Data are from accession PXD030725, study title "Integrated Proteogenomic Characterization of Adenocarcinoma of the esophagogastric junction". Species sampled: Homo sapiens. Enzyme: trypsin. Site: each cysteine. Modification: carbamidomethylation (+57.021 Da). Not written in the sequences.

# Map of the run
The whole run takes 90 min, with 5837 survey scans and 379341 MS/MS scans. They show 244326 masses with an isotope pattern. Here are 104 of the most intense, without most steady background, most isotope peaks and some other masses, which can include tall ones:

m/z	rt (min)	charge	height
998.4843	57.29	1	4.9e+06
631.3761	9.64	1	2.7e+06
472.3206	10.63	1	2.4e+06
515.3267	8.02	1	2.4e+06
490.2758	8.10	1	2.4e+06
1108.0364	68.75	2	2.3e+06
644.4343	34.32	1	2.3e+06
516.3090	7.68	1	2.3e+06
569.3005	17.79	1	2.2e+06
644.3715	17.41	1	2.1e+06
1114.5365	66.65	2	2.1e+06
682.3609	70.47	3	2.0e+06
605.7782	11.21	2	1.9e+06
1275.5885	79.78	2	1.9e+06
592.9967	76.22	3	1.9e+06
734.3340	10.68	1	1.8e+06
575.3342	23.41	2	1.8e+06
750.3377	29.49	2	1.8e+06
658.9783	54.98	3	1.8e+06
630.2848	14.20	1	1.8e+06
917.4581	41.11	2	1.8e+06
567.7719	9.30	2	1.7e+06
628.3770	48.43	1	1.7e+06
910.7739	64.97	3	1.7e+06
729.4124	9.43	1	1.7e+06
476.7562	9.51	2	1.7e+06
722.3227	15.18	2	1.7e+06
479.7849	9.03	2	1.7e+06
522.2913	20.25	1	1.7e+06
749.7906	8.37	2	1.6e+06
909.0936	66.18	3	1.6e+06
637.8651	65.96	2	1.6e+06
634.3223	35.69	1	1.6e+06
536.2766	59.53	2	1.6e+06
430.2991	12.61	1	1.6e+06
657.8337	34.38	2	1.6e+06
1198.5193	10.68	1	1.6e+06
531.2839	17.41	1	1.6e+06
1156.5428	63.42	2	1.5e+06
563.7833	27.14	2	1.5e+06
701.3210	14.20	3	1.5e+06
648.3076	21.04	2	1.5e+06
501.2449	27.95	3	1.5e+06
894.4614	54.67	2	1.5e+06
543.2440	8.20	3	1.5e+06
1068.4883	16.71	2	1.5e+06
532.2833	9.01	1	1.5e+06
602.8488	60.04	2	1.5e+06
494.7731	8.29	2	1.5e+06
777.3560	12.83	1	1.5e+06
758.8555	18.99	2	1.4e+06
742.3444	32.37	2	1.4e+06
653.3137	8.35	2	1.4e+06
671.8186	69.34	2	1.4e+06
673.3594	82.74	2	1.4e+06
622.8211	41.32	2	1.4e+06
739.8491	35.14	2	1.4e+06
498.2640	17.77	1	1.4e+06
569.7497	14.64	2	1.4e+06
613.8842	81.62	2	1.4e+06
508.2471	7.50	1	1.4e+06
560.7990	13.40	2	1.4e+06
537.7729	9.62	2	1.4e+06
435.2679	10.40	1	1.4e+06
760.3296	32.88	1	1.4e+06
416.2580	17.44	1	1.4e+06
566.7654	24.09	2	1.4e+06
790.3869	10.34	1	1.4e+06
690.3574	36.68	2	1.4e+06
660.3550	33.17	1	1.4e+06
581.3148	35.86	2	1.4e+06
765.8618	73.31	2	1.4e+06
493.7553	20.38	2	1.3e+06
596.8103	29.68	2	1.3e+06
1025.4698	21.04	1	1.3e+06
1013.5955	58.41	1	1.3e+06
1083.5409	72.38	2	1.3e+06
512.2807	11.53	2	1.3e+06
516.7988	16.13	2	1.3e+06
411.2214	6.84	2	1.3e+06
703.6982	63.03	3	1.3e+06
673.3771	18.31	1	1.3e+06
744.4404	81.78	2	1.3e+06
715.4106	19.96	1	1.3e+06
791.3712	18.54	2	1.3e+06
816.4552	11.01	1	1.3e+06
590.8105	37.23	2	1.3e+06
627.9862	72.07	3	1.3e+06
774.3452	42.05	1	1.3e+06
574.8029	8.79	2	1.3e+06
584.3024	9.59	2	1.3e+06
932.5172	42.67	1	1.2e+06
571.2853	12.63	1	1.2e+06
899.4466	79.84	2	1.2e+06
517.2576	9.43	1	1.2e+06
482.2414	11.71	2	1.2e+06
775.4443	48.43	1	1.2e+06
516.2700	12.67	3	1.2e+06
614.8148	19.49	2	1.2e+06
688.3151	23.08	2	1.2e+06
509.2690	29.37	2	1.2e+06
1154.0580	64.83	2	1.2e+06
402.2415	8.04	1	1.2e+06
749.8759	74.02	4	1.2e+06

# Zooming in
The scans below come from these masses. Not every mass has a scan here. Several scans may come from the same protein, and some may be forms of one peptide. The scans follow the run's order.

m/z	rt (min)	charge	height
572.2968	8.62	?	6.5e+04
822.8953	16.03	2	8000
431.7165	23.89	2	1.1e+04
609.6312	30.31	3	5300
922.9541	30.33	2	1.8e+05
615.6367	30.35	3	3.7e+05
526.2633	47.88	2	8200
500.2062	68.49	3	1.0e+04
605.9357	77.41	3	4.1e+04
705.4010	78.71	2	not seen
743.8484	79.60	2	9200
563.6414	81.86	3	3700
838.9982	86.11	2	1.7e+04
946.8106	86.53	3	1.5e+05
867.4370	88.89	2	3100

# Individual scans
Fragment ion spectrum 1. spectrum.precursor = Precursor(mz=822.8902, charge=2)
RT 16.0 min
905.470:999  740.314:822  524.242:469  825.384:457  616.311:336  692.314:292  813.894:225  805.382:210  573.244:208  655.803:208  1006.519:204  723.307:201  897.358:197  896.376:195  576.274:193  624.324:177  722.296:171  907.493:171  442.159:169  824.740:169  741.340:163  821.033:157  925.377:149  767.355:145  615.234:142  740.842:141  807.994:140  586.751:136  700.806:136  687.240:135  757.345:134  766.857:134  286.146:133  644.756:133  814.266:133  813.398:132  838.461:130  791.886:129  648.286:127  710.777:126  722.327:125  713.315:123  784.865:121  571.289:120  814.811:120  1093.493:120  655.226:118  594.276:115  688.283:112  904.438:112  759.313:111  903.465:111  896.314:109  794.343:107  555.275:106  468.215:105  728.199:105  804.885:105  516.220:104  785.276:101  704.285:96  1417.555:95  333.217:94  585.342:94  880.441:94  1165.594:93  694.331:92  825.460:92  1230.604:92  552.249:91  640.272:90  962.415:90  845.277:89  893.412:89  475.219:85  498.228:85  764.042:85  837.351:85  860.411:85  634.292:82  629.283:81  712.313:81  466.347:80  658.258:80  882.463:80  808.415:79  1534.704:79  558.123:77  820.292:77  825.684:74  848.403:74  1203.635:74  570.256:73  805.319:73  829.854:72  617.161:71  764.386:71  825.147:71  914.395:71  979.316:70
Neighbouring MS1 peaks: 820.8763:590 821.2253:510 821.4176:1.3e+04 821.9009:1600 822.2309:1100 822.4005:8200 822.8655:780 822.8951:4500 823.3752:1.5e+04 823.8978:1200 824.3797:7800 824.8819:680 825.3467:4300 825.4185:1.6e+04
Hits:
* LEGDHSTPPSAYGSVK	more likely than not, 80%
Source protein: Annexin A2 (ANXA2, P07355) (or a close relative), if the peptide is right
Explained peaks: {"333.217": "y3", "624.324": "y6", "808.415": "y8", "905.470": "y9", "1006.519": "y10", "1230.604": "y12", "552.249": "b5", "740.314": "b7", "694.331": "y7-NH3", "757.345": "y15-H2O^2", "740.842": "b15-H2O^2", "524.242": "a5", "813.894": "p-H2O^2", "741.340": "b15-H2O^2 iso1"}

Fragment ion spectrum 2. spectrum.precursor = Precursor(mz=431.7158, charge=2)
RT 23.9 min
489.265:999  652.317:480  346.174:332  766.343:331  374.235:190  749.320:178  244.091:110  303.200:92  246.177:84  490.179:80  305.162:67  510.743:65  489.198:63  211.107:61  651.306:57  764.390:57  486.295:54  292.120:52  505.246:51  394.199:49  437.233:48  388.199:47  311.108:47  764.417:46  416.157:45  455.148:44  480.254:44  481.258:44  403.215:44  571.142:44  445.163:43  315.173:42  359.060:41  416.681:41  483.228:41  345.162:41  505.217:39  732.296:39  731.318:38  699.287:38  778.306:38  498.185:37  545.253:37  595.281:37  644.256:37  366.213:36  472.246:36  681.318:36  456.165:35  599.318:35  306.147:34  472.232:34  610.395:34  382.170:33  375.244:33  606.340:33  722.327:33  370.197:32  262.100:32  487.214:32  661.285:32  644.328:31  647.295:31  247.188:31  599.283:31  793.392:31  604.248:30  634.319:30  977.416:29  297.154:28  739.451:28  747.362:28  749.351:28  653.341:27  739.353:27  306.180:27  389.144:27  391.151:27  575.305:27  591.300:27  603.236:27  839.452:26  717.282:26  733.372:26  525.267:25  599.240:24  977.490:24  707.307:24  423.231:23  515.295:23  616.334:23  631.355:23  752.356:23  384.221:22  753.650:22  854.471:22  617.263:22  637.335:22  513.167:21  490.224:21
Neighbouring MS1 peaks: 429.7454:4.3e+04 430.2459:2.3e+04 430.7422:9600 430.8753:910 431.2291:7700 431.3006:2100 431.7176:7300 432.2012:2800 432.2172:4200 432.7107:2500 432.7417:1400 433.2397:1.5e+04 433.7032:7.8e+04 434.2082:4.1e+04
Hits:
* D[Dehydrated]LYDAGVK	highly likely, 90%
Source protein: Annexin A2 (ANXA2, P07355) (or a close relative)
Explained peaks: {"246.177": "y2", "303.200": "y3", "374.235": "y4", "489.265": "y5", "652.317": "y6", "211.107": "b2", "489.198": "b4", "617.263": "b6", "472.246": "y5-NH3", "634.319": "y6-H2O", "599.240": "b6-H2O", "346.174": "a3", "244.091": "DAG internal"}

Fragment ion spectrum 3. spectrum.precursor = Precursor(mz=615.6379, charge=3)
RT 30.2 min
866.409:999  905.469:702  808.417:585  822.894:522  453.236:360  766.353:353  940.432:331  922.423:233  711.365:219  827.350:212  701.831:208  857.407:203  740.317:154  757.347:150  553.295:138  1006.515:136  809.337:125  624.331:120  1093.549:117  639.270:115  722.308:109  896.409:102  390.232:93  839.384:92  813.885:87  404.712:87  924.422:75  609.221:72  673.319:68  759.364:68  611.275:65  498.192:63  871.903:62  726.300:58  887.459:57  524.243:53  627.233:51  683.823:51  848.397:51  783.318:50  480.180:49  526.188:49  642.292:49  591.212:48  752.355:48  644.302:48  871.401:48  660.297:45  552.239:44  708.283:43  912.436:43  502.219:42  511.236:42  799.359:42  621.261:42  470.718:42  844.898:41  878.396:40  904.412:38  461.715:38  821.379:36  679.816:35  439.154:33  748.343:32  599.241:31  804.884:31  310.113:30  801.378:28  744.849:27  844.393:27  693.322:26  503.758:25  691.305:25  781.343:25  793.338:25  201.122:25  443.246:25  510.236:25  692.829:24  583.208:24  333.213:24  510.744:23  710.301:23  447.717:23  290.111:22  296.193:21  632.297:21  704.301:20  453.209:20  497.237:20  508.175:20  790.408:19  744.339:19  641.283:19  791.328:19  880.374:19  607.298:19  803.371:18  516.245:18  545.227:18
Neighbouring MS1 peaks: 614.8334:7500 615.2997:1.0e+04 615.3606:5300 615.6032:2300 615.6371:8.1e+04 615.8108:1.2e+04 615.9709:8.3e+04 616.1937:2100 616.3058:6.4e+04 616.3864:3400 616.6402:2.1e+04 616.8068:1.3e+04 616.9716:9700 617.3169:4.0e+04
Hits:
* LSLEGDHSTPPSAYGSVK	almost certain, 99%
Source protein: Annexin A2 (ANXA2, P07355) (or a close relative)
Explained peaks: {"333.213": "y3", "390.232": "y4", "553.295": "y5", "624.331": "y6", "711.365": "y7", "808.417": "y8", "404.712": "y8^2", "905.469": "y9", "453.236": "y9^2", "1006.515": "y10", "503.758": "y10^2", "1093.549": "y11", "673.319": "y13^2", "701.831": "y14^2", "766.353": "y15^2", "511.236": "y15^3", "822.894": "y16^2", "866.409": "y17^2", "201.122": "b2", "443.246": "b4", "752.355": "b7", "839.384": "b8", "940.432": "b9", "470.718": "b9^2", "607.298": "y6-NH3", "790.408": "y8-H2O", "887.459": "y9-H2O", "692.829": "y14-H2O^2", "693.322": "y14-NH3^2", "757.347": "y15-H2O^2", "813.885": "y16-H2O^2", "857.407": "y17-H2O^2", "296.193": "b3-H2O", "821.379": "b8-H2O", "922.423": "b9-H2O", "461.715": "b9-H2O^2", "510.236": "b10-H2O^2", "912.436": "a9", "310.113": "GDH internal", "439.154": "EGDH internal", "516.245": "PPSAY internal"}

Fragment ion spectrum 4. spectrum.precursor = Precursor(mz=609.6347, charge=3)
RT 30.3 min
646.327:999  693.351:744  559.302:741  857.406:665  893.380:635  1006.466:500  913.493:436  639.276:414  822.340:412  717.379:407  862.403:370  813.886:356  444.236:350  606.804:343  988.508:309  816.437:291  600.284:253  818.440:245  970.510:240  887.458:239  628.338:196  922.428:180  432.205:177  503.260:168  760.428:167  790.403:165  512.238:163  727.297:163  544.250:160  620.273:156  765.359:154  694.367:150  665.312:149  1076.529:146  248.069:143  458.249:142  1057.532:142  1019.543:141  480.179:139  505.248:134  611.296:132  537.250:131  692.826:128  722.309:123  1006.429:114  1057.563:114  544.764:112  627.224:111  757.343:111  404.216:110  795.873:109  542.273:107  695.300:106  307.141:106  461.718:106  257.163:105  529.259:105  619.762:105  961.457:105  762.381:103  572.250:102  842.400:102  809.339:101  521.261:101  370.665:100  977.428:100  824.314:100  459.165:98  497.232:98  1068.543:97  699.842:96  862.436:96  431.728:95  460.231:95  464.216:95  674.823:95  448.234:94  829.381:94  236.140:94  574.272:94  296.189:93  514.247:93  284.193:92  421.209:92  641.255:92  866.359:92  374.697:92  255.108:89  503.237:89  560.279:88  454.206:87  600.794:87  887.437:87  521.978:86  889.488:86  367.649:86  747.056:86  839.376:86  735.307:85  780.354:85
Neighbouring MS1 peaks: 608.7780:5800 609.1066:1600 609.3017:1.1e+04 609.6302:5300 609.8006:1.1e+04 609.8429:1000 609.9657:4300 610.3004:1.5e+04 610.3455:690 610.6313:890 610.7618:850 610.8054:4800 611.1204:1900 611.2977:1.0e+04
Relative to scan 3, this peptide measures about 18.01 Da lighter. Recurring here: scan 3's b8. Shifted by that mass, divided by the ion's charge: scan 3's y7 to 693.351, y8 to 790.403, y9 to 887.458, y9^2 to 444.236, y10 to 988.508.
Hits:
* LSLEGDHSTPPSAYGS[Dehydrated]VK	about even, 55%
* LSLEGDHSTPPS[Dehydrated]AYGSVK	less likely, 30%
The site of the modification is ambiguous.
Source protein: Annexin A2 (ANXA2, P07355) (or a close relative)
Explained peaks, taking the likeliest candidate: {"693.351": "y7", "790.403": "y8", "887.458": "y9", "444.236": "y9^2", "988.508": "y10", "606.804": "y12^2", "692.826": "y14^2", "757.343": "y15^2", "813.886": "y16^2", "857.406": "y17^2", "839.376": "b8", "611.296": "b12^2", "970.510": "y10-H2O", "1057.532": "y11-H2O", "529.259": "y11-H2O^2", "922.428": "b9-H2O", "461.718": "b9-H2O^2"}

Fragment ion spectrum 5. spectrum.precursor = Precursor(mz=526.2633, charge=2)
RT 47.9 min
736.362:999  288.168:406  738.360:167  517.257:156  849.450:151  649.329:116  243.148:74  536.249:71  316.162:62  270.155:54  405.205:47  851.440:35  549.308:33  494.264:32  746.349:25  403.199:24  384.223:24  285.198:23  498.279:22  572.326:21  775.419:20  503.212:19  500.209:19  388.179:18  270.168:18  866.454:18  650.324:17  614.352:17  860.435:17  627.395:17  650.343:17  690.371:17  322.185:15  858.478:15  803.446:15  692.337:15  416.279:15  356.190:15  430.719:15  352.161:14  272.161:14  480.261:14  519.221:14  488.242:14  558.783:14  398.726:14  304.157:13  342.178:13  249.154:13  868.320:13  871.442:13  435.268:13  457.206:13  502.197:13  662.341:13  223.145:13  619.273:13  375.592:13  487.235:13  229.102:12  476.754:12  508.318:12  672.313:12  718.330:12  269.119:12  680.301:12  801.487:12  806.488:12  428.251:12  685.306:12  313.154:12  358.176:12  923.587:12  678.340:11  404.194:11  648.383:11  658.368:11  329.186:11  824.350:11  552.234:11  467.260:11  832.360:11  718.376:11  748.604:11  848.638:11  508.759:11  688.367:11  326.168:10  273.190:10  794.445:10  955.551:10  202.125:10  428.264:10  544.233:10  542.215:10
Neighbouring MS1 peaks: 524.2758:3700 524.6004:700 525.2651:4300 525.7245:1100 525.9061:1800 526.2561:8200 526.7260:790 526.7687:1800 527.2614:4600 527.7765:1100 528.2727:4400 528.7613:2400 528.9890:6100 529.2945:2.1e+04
Hits:
* W[Oxidation]ISIMTER	highly likely, 90%
Source protein: Annexin A2 (ANXA2, P07355) (or a close relative)
Explained peaks: {"304.157": "y2", "405.205": "y3", "536.249": "y4", "649.329": "y5", "736.362": "y6", "849.450": "y7", "316.162": "b2", "403.199": "b3", "388.179": "y3-NH3", "519.221": "y4-NH3", "498.279": "b4-H2O", "288.168": "a2", "517.257": "p-H2O^2"}

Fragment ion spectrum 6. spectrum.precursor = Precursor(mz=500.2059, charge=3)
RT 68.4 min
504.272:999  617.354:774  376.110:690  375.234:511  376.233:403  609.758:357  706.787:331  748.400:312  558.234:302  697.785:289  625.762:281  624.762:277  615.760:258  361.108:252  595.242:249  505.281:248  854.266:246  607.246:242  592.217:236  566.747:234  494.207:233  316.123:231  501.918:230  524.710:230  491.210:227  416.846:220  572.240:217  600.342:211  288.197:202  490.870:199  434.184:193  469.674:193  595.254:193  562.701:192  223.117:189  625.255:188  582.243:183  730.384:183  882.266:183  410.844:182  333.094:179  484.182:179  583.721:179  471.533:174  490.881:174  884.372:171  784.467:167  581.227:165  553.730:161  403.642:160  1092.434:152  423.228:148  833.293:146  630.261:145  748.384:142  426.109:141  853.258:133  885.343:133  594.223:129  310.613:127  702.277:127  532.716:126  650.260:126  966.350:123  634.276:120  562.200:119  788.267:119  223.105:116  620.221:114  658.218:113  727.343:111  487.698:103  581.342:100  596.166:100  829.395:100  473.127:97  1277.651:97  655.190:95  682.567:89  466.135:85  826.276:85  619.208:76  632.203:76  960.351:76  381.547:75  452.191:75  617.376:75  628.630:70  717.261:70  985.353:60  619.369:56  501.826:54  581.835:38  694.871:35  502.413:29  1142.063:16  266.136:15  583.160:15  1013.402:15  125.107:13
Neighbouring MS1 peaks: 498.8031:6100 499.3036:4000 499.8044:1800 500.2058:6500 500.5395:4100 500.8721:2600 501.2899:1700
Hits:
* SYSPYDMLESIR with a calcium ion in place of two protons (+37.947 Da); the site is not settled	highly likely, 90%
Source protein: Annexin A2 (ANXA2, P07355) (or a close relative)
Explained peaks: {"288.197": "y2", "375.234": "y3", "504.272": "y4", "617.354": "y5", "748.400": "y6", "532.716": "y8^2", "624.762": "y10^2", "416.846": "y10^3", "882.266": "b7", "600.342": "y5-NH3", "730.384": "y6-H2O", "572.240": "y9-H2O^2", "615.760": "y10-H2O^2", "697.785": "y11-NH3^2", "223.105": "a2", "854.266": "a7", "494.207": "p-H2O^3", "658.218": "PYD[Cation:Ca]ML internal"}

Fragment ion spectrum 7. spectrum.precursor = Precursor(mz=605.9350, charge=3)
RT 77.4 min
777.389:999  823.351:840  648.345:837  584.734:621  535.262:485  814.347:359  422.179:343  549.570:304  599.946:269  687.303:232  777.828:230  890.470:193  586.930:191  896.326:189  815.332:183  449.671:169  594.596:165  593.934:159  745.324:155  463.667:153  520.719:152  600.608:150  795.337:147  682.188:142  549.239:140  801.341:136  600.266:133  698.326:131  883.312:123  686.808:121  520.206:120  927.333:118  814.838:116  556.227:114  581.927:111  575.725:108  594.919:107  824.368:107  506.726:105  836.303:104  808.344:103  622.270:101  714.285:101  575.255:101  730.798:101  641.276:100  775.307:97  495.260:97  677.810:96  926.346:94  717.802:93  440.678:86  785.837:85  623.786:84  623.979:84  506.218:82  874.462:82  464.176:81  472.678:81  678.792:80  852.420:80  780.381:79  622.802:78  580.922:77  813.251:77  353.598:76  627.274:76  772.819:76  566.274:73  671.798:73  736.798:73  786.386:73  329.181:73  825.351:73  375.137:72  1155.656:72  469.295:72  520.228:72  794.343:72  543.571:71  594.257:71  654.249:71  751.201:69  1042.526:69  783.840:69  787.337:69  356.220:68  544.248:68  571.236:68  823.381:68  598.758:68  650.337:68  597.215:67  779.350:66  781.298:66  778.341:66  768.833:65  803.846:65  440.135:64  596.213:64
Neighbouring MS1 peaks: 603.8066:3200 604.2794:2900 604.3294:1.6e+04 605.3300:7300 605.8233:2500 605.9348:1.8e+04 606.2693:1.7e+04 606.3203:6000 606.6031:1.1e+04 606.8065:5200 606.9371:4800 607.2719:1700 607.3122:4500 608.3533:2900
Hits:
* GLGTDEDSLIEIICSR, carrying a calcium ion in place of two protons (+37.947 Da) at an undetermined site	highly likely, 90%
Source protein: Annexin A2 (ANXA2, P07355) (or a close relative)
Explained peaks: {"422.179": "y3", "535.262": "y4", "648.345": "y5", "777.389": "y6", "890.470": "y7", "686.808": "y11^2", "823.351": "y14^2", "549.239": "y14^3", "586.930": "y15^3", "329.181": "b4", "813.251": "b8", "785.837": "y13-H2O^2", "814.347": "y14-H2O^2", "814.838": "y14-NH3^2", "600.266": "p-NH3^3"}

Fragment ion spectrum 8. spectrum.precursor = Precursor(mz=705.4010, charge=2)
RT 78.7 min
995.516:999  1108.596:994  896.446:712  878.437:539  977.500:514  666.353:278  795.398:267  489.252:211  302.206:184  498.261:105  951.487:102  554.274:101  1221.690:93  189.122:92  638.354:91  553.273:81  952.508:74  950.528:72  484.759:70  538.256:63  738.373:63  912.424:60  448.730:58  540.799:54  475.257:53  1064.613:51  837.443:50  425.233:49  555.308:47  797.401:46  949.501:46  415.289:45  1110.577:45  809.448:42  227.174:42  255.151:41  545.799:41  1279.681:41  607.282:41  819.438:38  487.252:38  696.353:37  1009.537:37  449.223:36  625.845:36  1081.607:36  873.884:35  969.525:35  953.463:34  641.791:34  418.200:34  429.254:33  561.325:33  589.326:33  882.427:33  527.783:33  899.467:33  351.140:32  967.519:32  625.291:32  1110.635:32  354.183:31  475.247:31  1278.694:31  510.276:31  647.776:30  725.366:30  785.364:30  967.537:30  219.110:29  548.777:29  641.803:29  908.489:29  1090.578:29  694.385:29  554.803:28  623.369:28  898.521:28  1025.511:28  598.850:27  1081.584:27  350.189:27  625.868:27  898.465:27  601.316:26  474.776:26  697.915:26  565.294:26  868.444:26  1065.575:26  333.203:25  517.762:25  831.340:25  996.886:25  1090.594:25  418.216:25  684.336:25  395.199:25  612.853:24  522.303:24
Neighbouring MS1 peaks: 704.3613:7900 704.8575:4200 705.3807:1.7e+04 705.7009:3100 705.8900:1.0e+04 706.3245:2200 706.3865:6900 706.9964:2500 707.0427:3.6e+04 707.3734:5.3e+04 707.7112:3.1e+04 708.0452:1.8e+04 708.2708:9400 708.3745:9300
Hits:
* SALSGHLETVILGL	almost certain, 99%
Source protein: Annexin A2 (ANXA2, P07355) (or a close relative)
Explained peaks: {"189.122": "y2", "302.206": "y3", "415.289": "y4", "553.273": "b6", "666.353": "b7", "795.398": "b8", "896.446": "b9", "448.730": "b9^2", "995.516": "b10", "498.261": "b10^2", "1108.596": "b11", "554.803": "b11^2", "1221.690": "b12", "1278.694": "b13", "878.437": "b9-H2O", "977.500": "b10-H2O", "489.252": "b10-H2O^2", "1090.594": "b11-H2O", "545.799": "b11-H2O^2", "967.519": "a10", "227.174": "IL internal"}

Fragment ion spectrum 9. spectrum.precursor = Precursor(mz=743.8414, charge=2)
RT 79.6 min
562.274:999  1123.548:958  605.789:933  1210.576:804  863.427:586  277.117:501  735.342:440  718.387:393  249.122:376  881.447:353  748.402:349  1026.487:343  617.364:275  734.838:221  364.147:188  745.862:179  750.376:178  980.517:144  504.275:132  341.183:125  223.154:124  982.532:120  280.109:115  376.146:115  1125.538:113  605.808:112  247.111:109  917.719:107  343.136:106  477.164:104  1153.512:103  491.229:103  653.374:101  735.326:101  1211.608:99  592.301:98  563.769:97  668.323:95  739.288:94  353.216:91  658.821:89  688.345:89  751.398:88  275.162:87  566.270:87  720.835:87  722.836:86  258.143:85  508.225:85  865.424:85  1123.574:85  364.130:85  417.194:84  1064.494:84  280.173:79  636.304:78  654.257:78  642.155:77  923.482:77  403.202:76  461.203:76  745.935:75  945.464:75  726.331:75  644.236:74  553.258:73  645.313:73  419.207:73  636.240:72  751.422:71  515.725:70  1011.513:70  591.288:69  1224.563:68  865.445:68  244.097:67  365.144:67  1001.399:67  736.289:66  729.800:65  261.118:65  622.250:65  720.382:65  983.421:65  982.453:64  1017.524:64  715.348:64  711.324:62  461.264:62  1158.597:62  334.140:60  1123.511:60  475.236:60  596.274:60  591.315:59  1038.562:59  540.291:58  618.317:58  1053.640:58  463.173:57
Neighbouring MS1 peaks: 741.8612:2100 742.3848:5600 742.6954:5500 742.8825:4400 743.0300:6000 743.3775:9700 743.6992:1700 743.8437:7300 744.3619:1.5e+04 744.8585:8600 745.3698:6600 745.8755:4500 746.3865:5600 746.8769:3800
Compared with scan 6, this peptide measures about 11.93 Da lighter. Recurring here: that scan's y4, y5 and y6.
Hits:
* [Delta:H(2)C(2)]-SYSPYDMLESIR	more likely than not, 65%
Source protein: Annexin A2 (ANXA2, P07355) (or a close relative), if the peptide is right
Explained peaks: {"504.275": "y4", "617.364": "y5", "748.402": "y6", "863.427": "y7", "1026.487": "y8", "1123.548": "y9", "562.274": "y9^2", "1210.576": "y10", "605.789": "y10^2", "277.117": "b2", "364.147": "b3", "461.203": "b4", "739.288": "b6", "983.421": "b8", "249.122": "a2", "734.838": "p-H2O^2", "735.342": "p-NH3^2", "376.146": "PYD internal"}

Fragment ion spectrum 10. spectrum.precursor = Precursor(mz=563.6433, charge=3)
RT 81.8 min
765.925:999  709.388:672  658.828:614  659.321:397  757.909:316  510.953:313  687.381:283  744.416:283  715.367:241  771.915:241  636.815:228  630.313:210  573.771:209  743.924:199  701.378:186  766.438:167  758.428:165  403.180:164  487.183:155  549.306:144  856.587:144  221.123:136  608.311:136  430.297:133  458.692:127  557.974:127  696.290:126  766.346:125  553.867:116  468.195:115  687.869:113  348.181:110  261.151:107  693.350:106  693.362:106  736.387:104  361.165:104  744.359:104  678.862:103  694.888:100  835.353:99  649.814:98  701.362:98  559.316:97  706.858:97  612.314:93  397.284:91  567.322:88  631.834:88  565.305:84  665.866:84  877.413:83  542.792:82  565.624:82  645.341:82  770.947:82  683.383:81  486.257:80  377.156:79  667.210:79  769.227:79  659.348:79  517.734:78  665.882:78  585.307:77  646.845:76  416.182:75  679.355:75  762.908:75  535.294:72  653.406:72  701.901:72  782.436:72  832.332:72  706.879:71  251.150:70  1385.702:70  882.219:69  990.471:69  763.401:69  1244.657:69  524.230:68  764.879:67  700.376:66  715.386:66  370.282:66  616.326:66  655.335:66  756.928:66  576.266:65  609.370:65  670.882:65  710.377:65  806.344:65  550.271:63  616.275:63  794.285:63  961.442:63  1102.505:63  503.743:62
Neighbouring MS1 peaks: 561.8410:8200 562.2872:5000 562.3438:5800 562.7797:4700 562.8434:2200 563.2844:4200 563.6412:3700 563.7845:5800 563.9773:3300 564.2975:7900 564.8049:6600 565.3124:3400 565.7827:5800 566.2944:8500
Hits:
* SALSGHLETVILGLLK, carrying a calcium ion in place of two protons (+37.947 Da) at an undetermined site	highly likely, 90%
Source protein: Annexin A2 (ANXA2, P07355) (or a close relative)
Explained peaks: {"430.297": "y4", "856.587": "y8", "665.882": "y12^2", "709.388": "y13^2", "765.925": "y14^2", "510.953": "y14^3", "573.771": "b11^2", "630.313": "b12^2", "658.828": "b13^2", "715.367": "b14^2", "771.915": "b15^2", "700.376": "y13-H2O^2", "756.928": "y14-H2O^2", "458.692": "b9-H2O^2", "649.814": "b13-H2O^2", "762.908": "b15-H2O^2", "557.974": "p-NH3^3"}

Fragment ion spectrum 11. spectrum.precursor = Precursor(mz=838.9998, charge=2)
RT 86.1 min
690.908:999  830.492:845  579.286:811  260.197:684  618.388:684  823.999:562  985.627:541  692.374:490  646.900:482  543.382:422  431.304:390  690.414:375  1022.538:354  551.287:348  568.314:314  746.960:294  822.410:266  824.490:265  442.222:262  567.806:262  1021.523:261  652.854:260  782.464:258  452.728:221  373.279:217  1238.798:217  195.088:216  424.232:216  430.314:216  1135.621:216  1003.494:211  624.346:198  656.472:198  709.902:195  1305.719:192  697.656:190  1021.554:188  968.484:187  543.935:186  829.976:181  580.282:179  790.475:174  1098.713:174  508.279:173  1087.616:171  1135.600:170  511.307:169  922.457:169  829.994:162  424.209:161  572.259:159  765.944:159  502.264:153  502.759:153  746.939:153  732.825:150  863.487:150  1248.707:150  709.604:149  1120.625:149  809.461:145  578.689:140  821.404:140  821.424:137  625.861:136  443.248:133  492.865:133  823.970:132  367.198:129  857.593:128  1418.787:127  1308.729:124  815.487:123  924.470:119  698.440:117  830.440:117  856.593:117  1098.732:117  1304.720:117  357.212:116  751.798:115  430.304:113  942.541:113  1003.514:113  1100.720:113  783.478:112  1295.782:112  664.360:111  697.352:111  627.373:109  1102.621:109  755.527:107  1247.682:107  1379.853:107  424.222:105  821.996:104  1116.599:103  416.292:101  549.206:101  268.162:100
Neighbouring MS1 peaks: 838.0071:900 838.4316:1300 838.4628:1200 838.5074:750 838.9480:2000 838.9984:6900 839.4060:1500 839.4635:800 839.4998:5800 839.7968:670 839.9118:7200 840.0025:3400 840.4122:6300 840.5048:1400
Compared with scan 10, this peptide measures about 11.92 Da lighter. Shared peaks include that scan's y4 and y8. Moved by the same mass, divided by the ion's charge: that scan's b11^2 to 567.806, b12^2 to 624.346, b13^2 to 652.854, b15^2 to 765.944.
Hits:
* [Delta:H(2)C(2)]-SALSGHLETVILGLLK	highly likely, 85%
Source protein: Annexin A2 (ANXA2, P07355) (or a close relative)
Explained peaks: {"260.197": "y2", "373.279": "y3", "430.304": "y4", "543.382": "y5", "656.472": "y6", "755.527": "y7", "856.593": "y8", "985.627": "y9", "1098.713": "y10", "618.388": "y11^2", "646.900": "y12^2", "1379.853": "y13", "690.414": "y13^2", "746.960": "y14^2", "782.464": "y15^2", "442.222": "b5", "579.286": "b6", "692.374": "b7", "821.424": "b8", "922.457": "b9", "1021.523": "b10", "567.806": "b11^2", "1247.682": "b12", "624.346": "b12^2", "1304.720": "b13", "652.854": "b13^2", "765.944": "b15^2", "367.198": "b4-H2O", "424.222": "b5-H2O", "452.728": "b9-H2O^2", "1003.514": "b10-H2O", "502.264": "b10-H2O^2", "1116.599": "b11-H2O", "829.994": "p-H2O^2", "830.492": "p-NH3^2", "195.088": "GH internal", "443.248": "LETV internal", "857.593": "y8 iso1"}

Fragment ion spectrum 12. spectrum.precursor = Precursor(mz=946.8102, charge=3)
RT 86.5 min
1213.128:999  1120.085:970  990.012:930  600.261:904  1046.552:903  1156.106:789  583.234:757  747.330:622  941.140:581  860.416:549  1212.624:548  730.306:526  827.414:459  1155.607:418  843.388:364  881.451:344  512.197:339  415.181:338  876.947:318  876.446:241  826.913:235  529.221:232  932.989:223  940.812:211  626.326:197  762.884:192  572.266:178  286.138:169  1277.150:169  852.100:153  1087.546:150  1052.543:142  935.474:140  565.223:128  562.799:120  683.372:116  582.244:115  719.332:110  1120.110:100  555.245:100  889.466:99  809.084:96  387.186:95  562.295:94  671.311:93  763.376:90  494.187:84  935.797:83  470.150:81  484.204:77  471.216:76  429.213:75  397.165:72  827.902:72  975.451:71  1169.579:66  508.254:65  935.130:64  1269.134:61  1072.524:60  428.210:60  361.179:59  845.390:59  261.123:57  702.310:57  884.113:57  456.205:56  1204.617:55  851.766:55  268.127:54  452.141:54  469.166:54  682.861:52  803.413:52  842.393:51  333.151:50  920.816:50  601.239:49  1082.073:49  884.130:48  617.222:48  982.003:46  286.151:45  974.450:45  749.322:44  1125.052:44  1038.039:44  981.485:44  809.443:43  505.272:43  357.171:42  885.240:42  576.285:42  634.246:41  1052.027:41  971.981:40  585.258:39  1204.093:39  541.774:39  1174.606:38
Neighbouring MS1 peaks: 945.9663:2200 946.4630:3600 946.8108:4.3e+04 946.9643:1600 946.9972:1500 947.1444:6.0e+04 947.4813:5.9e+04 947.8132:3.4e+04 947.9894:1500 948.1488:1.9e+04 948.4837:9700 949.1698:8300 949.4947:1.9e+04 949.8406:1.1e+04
Hits:
* GDLENAFLNLVQCIQNKPLYFADR	almost certain, 99%
Source protein: Annexin A2 (ANXA2, P07355)
Explained peaks: {"361.179": "y3", "508.254": "y4", "671.311": "y5", "881.451": "y7", "505.272": "y8^2", "562.295": "y9^2", "626.326": "y10^2", "682.861": "y11^2", "762.884": "y12^2", "826.913": "y13^2", "876.446": "y14^2", "932.989": "y15^2", "990.012": "y16^2", "1046.552": "y17^2", "1120.085": "y18^2", "1155.607": "y19^2", "1212.624": "y20^2", "1277.150": "y21^2", "851.766": "y21^3", "889.466": "y22^3", "286.138": "b3", "415.181": "b4", "529.221": "b5", "600.261": "b6", "747.330": "b7", "860.416": "b8", "974.450": "b9", "1087.546": "b10", "981.485": "y16-NH3^2", "1038.039": "y17-NH3^2", "268.127": "b3-H2O", "397.165": "b4-H2O", "512.197": "b5-NH3", "582.244": "b6-H2O", "583.234": "b6-NH3", "730.306": "b7-NH3", "842.393": "b8-H2O", "843.388": "b8-NH3", "1169.579": "b11-NH3", "387.186": "a4", "572.266": "a6", "719.332": "a7", "940.812": "p-H2O^3", "941.140": "p-NH3^3", "428.210": "LENA internal", "562.799": "y9^2 iso1", "827.414": "y13^2 iso1", "852.100": "y21^3 iso1", "876.947": "y14^2 iso1", "1156.106": "y19^2 iso1", "1213.128": "y20^2 iso1"}

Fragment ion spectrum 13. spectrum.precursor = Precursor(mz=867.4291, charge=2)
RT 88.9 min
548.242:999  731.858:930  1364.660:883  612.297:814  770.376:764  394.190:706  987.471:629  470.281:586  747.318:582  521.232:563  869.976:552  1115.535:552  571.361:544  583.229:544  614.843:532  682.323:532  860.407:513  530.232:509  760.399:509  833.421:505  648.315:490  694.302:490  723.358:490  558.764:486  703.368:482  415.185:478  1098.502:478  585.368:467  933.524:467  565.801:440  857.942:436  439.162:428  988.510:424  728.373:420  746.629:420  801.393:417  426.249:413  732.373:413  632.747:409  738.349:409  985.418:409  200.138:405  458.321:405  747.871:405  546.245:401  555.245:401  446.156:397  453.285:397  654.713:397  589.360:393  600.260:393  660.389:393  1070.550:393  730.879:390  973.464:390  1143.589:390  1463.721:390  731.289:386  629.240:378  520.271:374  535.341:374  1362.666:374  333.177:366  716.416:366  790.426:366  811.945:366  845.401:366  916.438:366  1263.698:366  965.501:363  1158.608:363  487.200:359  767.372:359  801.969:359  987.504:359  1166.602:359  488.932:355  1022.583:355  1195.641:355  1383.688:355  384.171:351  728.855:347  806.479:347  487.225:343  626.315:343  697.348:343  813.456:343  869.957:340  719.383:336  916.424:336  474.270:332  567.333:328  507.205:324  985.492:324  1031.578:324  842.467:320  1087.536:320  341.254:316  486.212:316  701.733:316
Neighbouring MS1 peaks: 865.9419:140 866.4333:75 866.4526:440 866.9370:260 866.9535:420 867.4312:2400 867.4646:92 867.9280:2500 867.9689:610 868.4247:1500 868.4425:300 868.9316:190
Against scan 12, the neutral mass is about 1104.57 Da lighter. The peaks in common include that scan's b4, b6, b7, b8 and b10.
Hits:
* GDLENAFLNLVQCIQ	about even, 55%
Source protein: Annexin A2 (ANXA2, P07355), if the peptide is right
Explained peaks: {"548.242": "y4", "760.399": "y6", "415.185": "b4", "600.260": "b6", "747.318": "b7", "860.407": "b8", "1087.536": "b10", "530.232": "y4-H2O", "583.229": "b6-NH3"}

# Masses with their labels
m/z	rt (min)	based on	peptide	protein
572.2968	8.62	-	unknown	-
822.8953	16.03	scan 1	LEGDHSTPPSAYGSVK (uncertain)	ANXA2 (or a close relative), if the peptide is right
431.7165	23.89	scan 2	D[Dehydrated]LYDAGVK	ANXA2 (or a close relative)
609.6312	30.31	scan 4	LSLEGDHSTPPSAYGS[Dehydrated]VK (site uncertain)	ANXA2 (or a close relative)
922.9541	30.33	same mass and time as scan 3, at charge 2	LSLEGDHSTPPSAYGSVK	ANXA2 (or a close relative)
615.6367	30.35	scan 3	LSLEGDHSTPPSAYGSVK	ANXA2 (or a close relative)
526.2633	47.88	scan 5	W[Oxidation]ISIMTER	ANXA2 (or a close relative)
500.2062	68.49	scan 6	SYSPYDMLESIR plus a calcium ion in place of two protons (+37.947 Da), site not determined	ANXA2 (or a close relative)
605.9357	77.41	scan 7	GLGTDEDSLIEIICSR and a calcium ion in place of two protons (+37.947 Da), position not fixed by the fragments	ANXA2 (or a close relative)
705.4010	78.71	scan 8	SALSGHLETVILGL	ANXA2 (or a close relative)
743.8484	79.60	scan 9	[Delta:H(2)C(2)]-SYSPYDMLESIR (uncertain)	ANXA2 (or a close relative), if the peptide is right
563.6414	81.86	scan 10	SALSGHLETVILGLLK and a calcium ion in place of two protons (+37.947 Da), position not fixed by the fragments	ANXA2 (or a close relative)
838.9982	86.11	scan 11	[Delta:H(2)C(2)]-SALSGHLETVILGLLK	ANXA2 (or a close relative)
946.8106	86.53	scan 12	GDLENAFLNLVQCIQNKPLYFADR	ANXA2
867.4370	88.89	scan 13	GDLENAFLNLVQCIQ (uncertain)	ANXA2, if the peptide is right

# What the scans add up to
- Scans 2, 3, 4, 5, 6, 7, 8, 10, 11 and 12: 8 peptides of Annexin A2 (ANXA2, P07355). These scans cover residues 11-28, 89-104, 120-135, 197-204, 213-220, 234-245 and 250-273 of its 339 residues. 7 of the peptides could also come from a close relative. Scans 1, 9 and 13 may belong here too.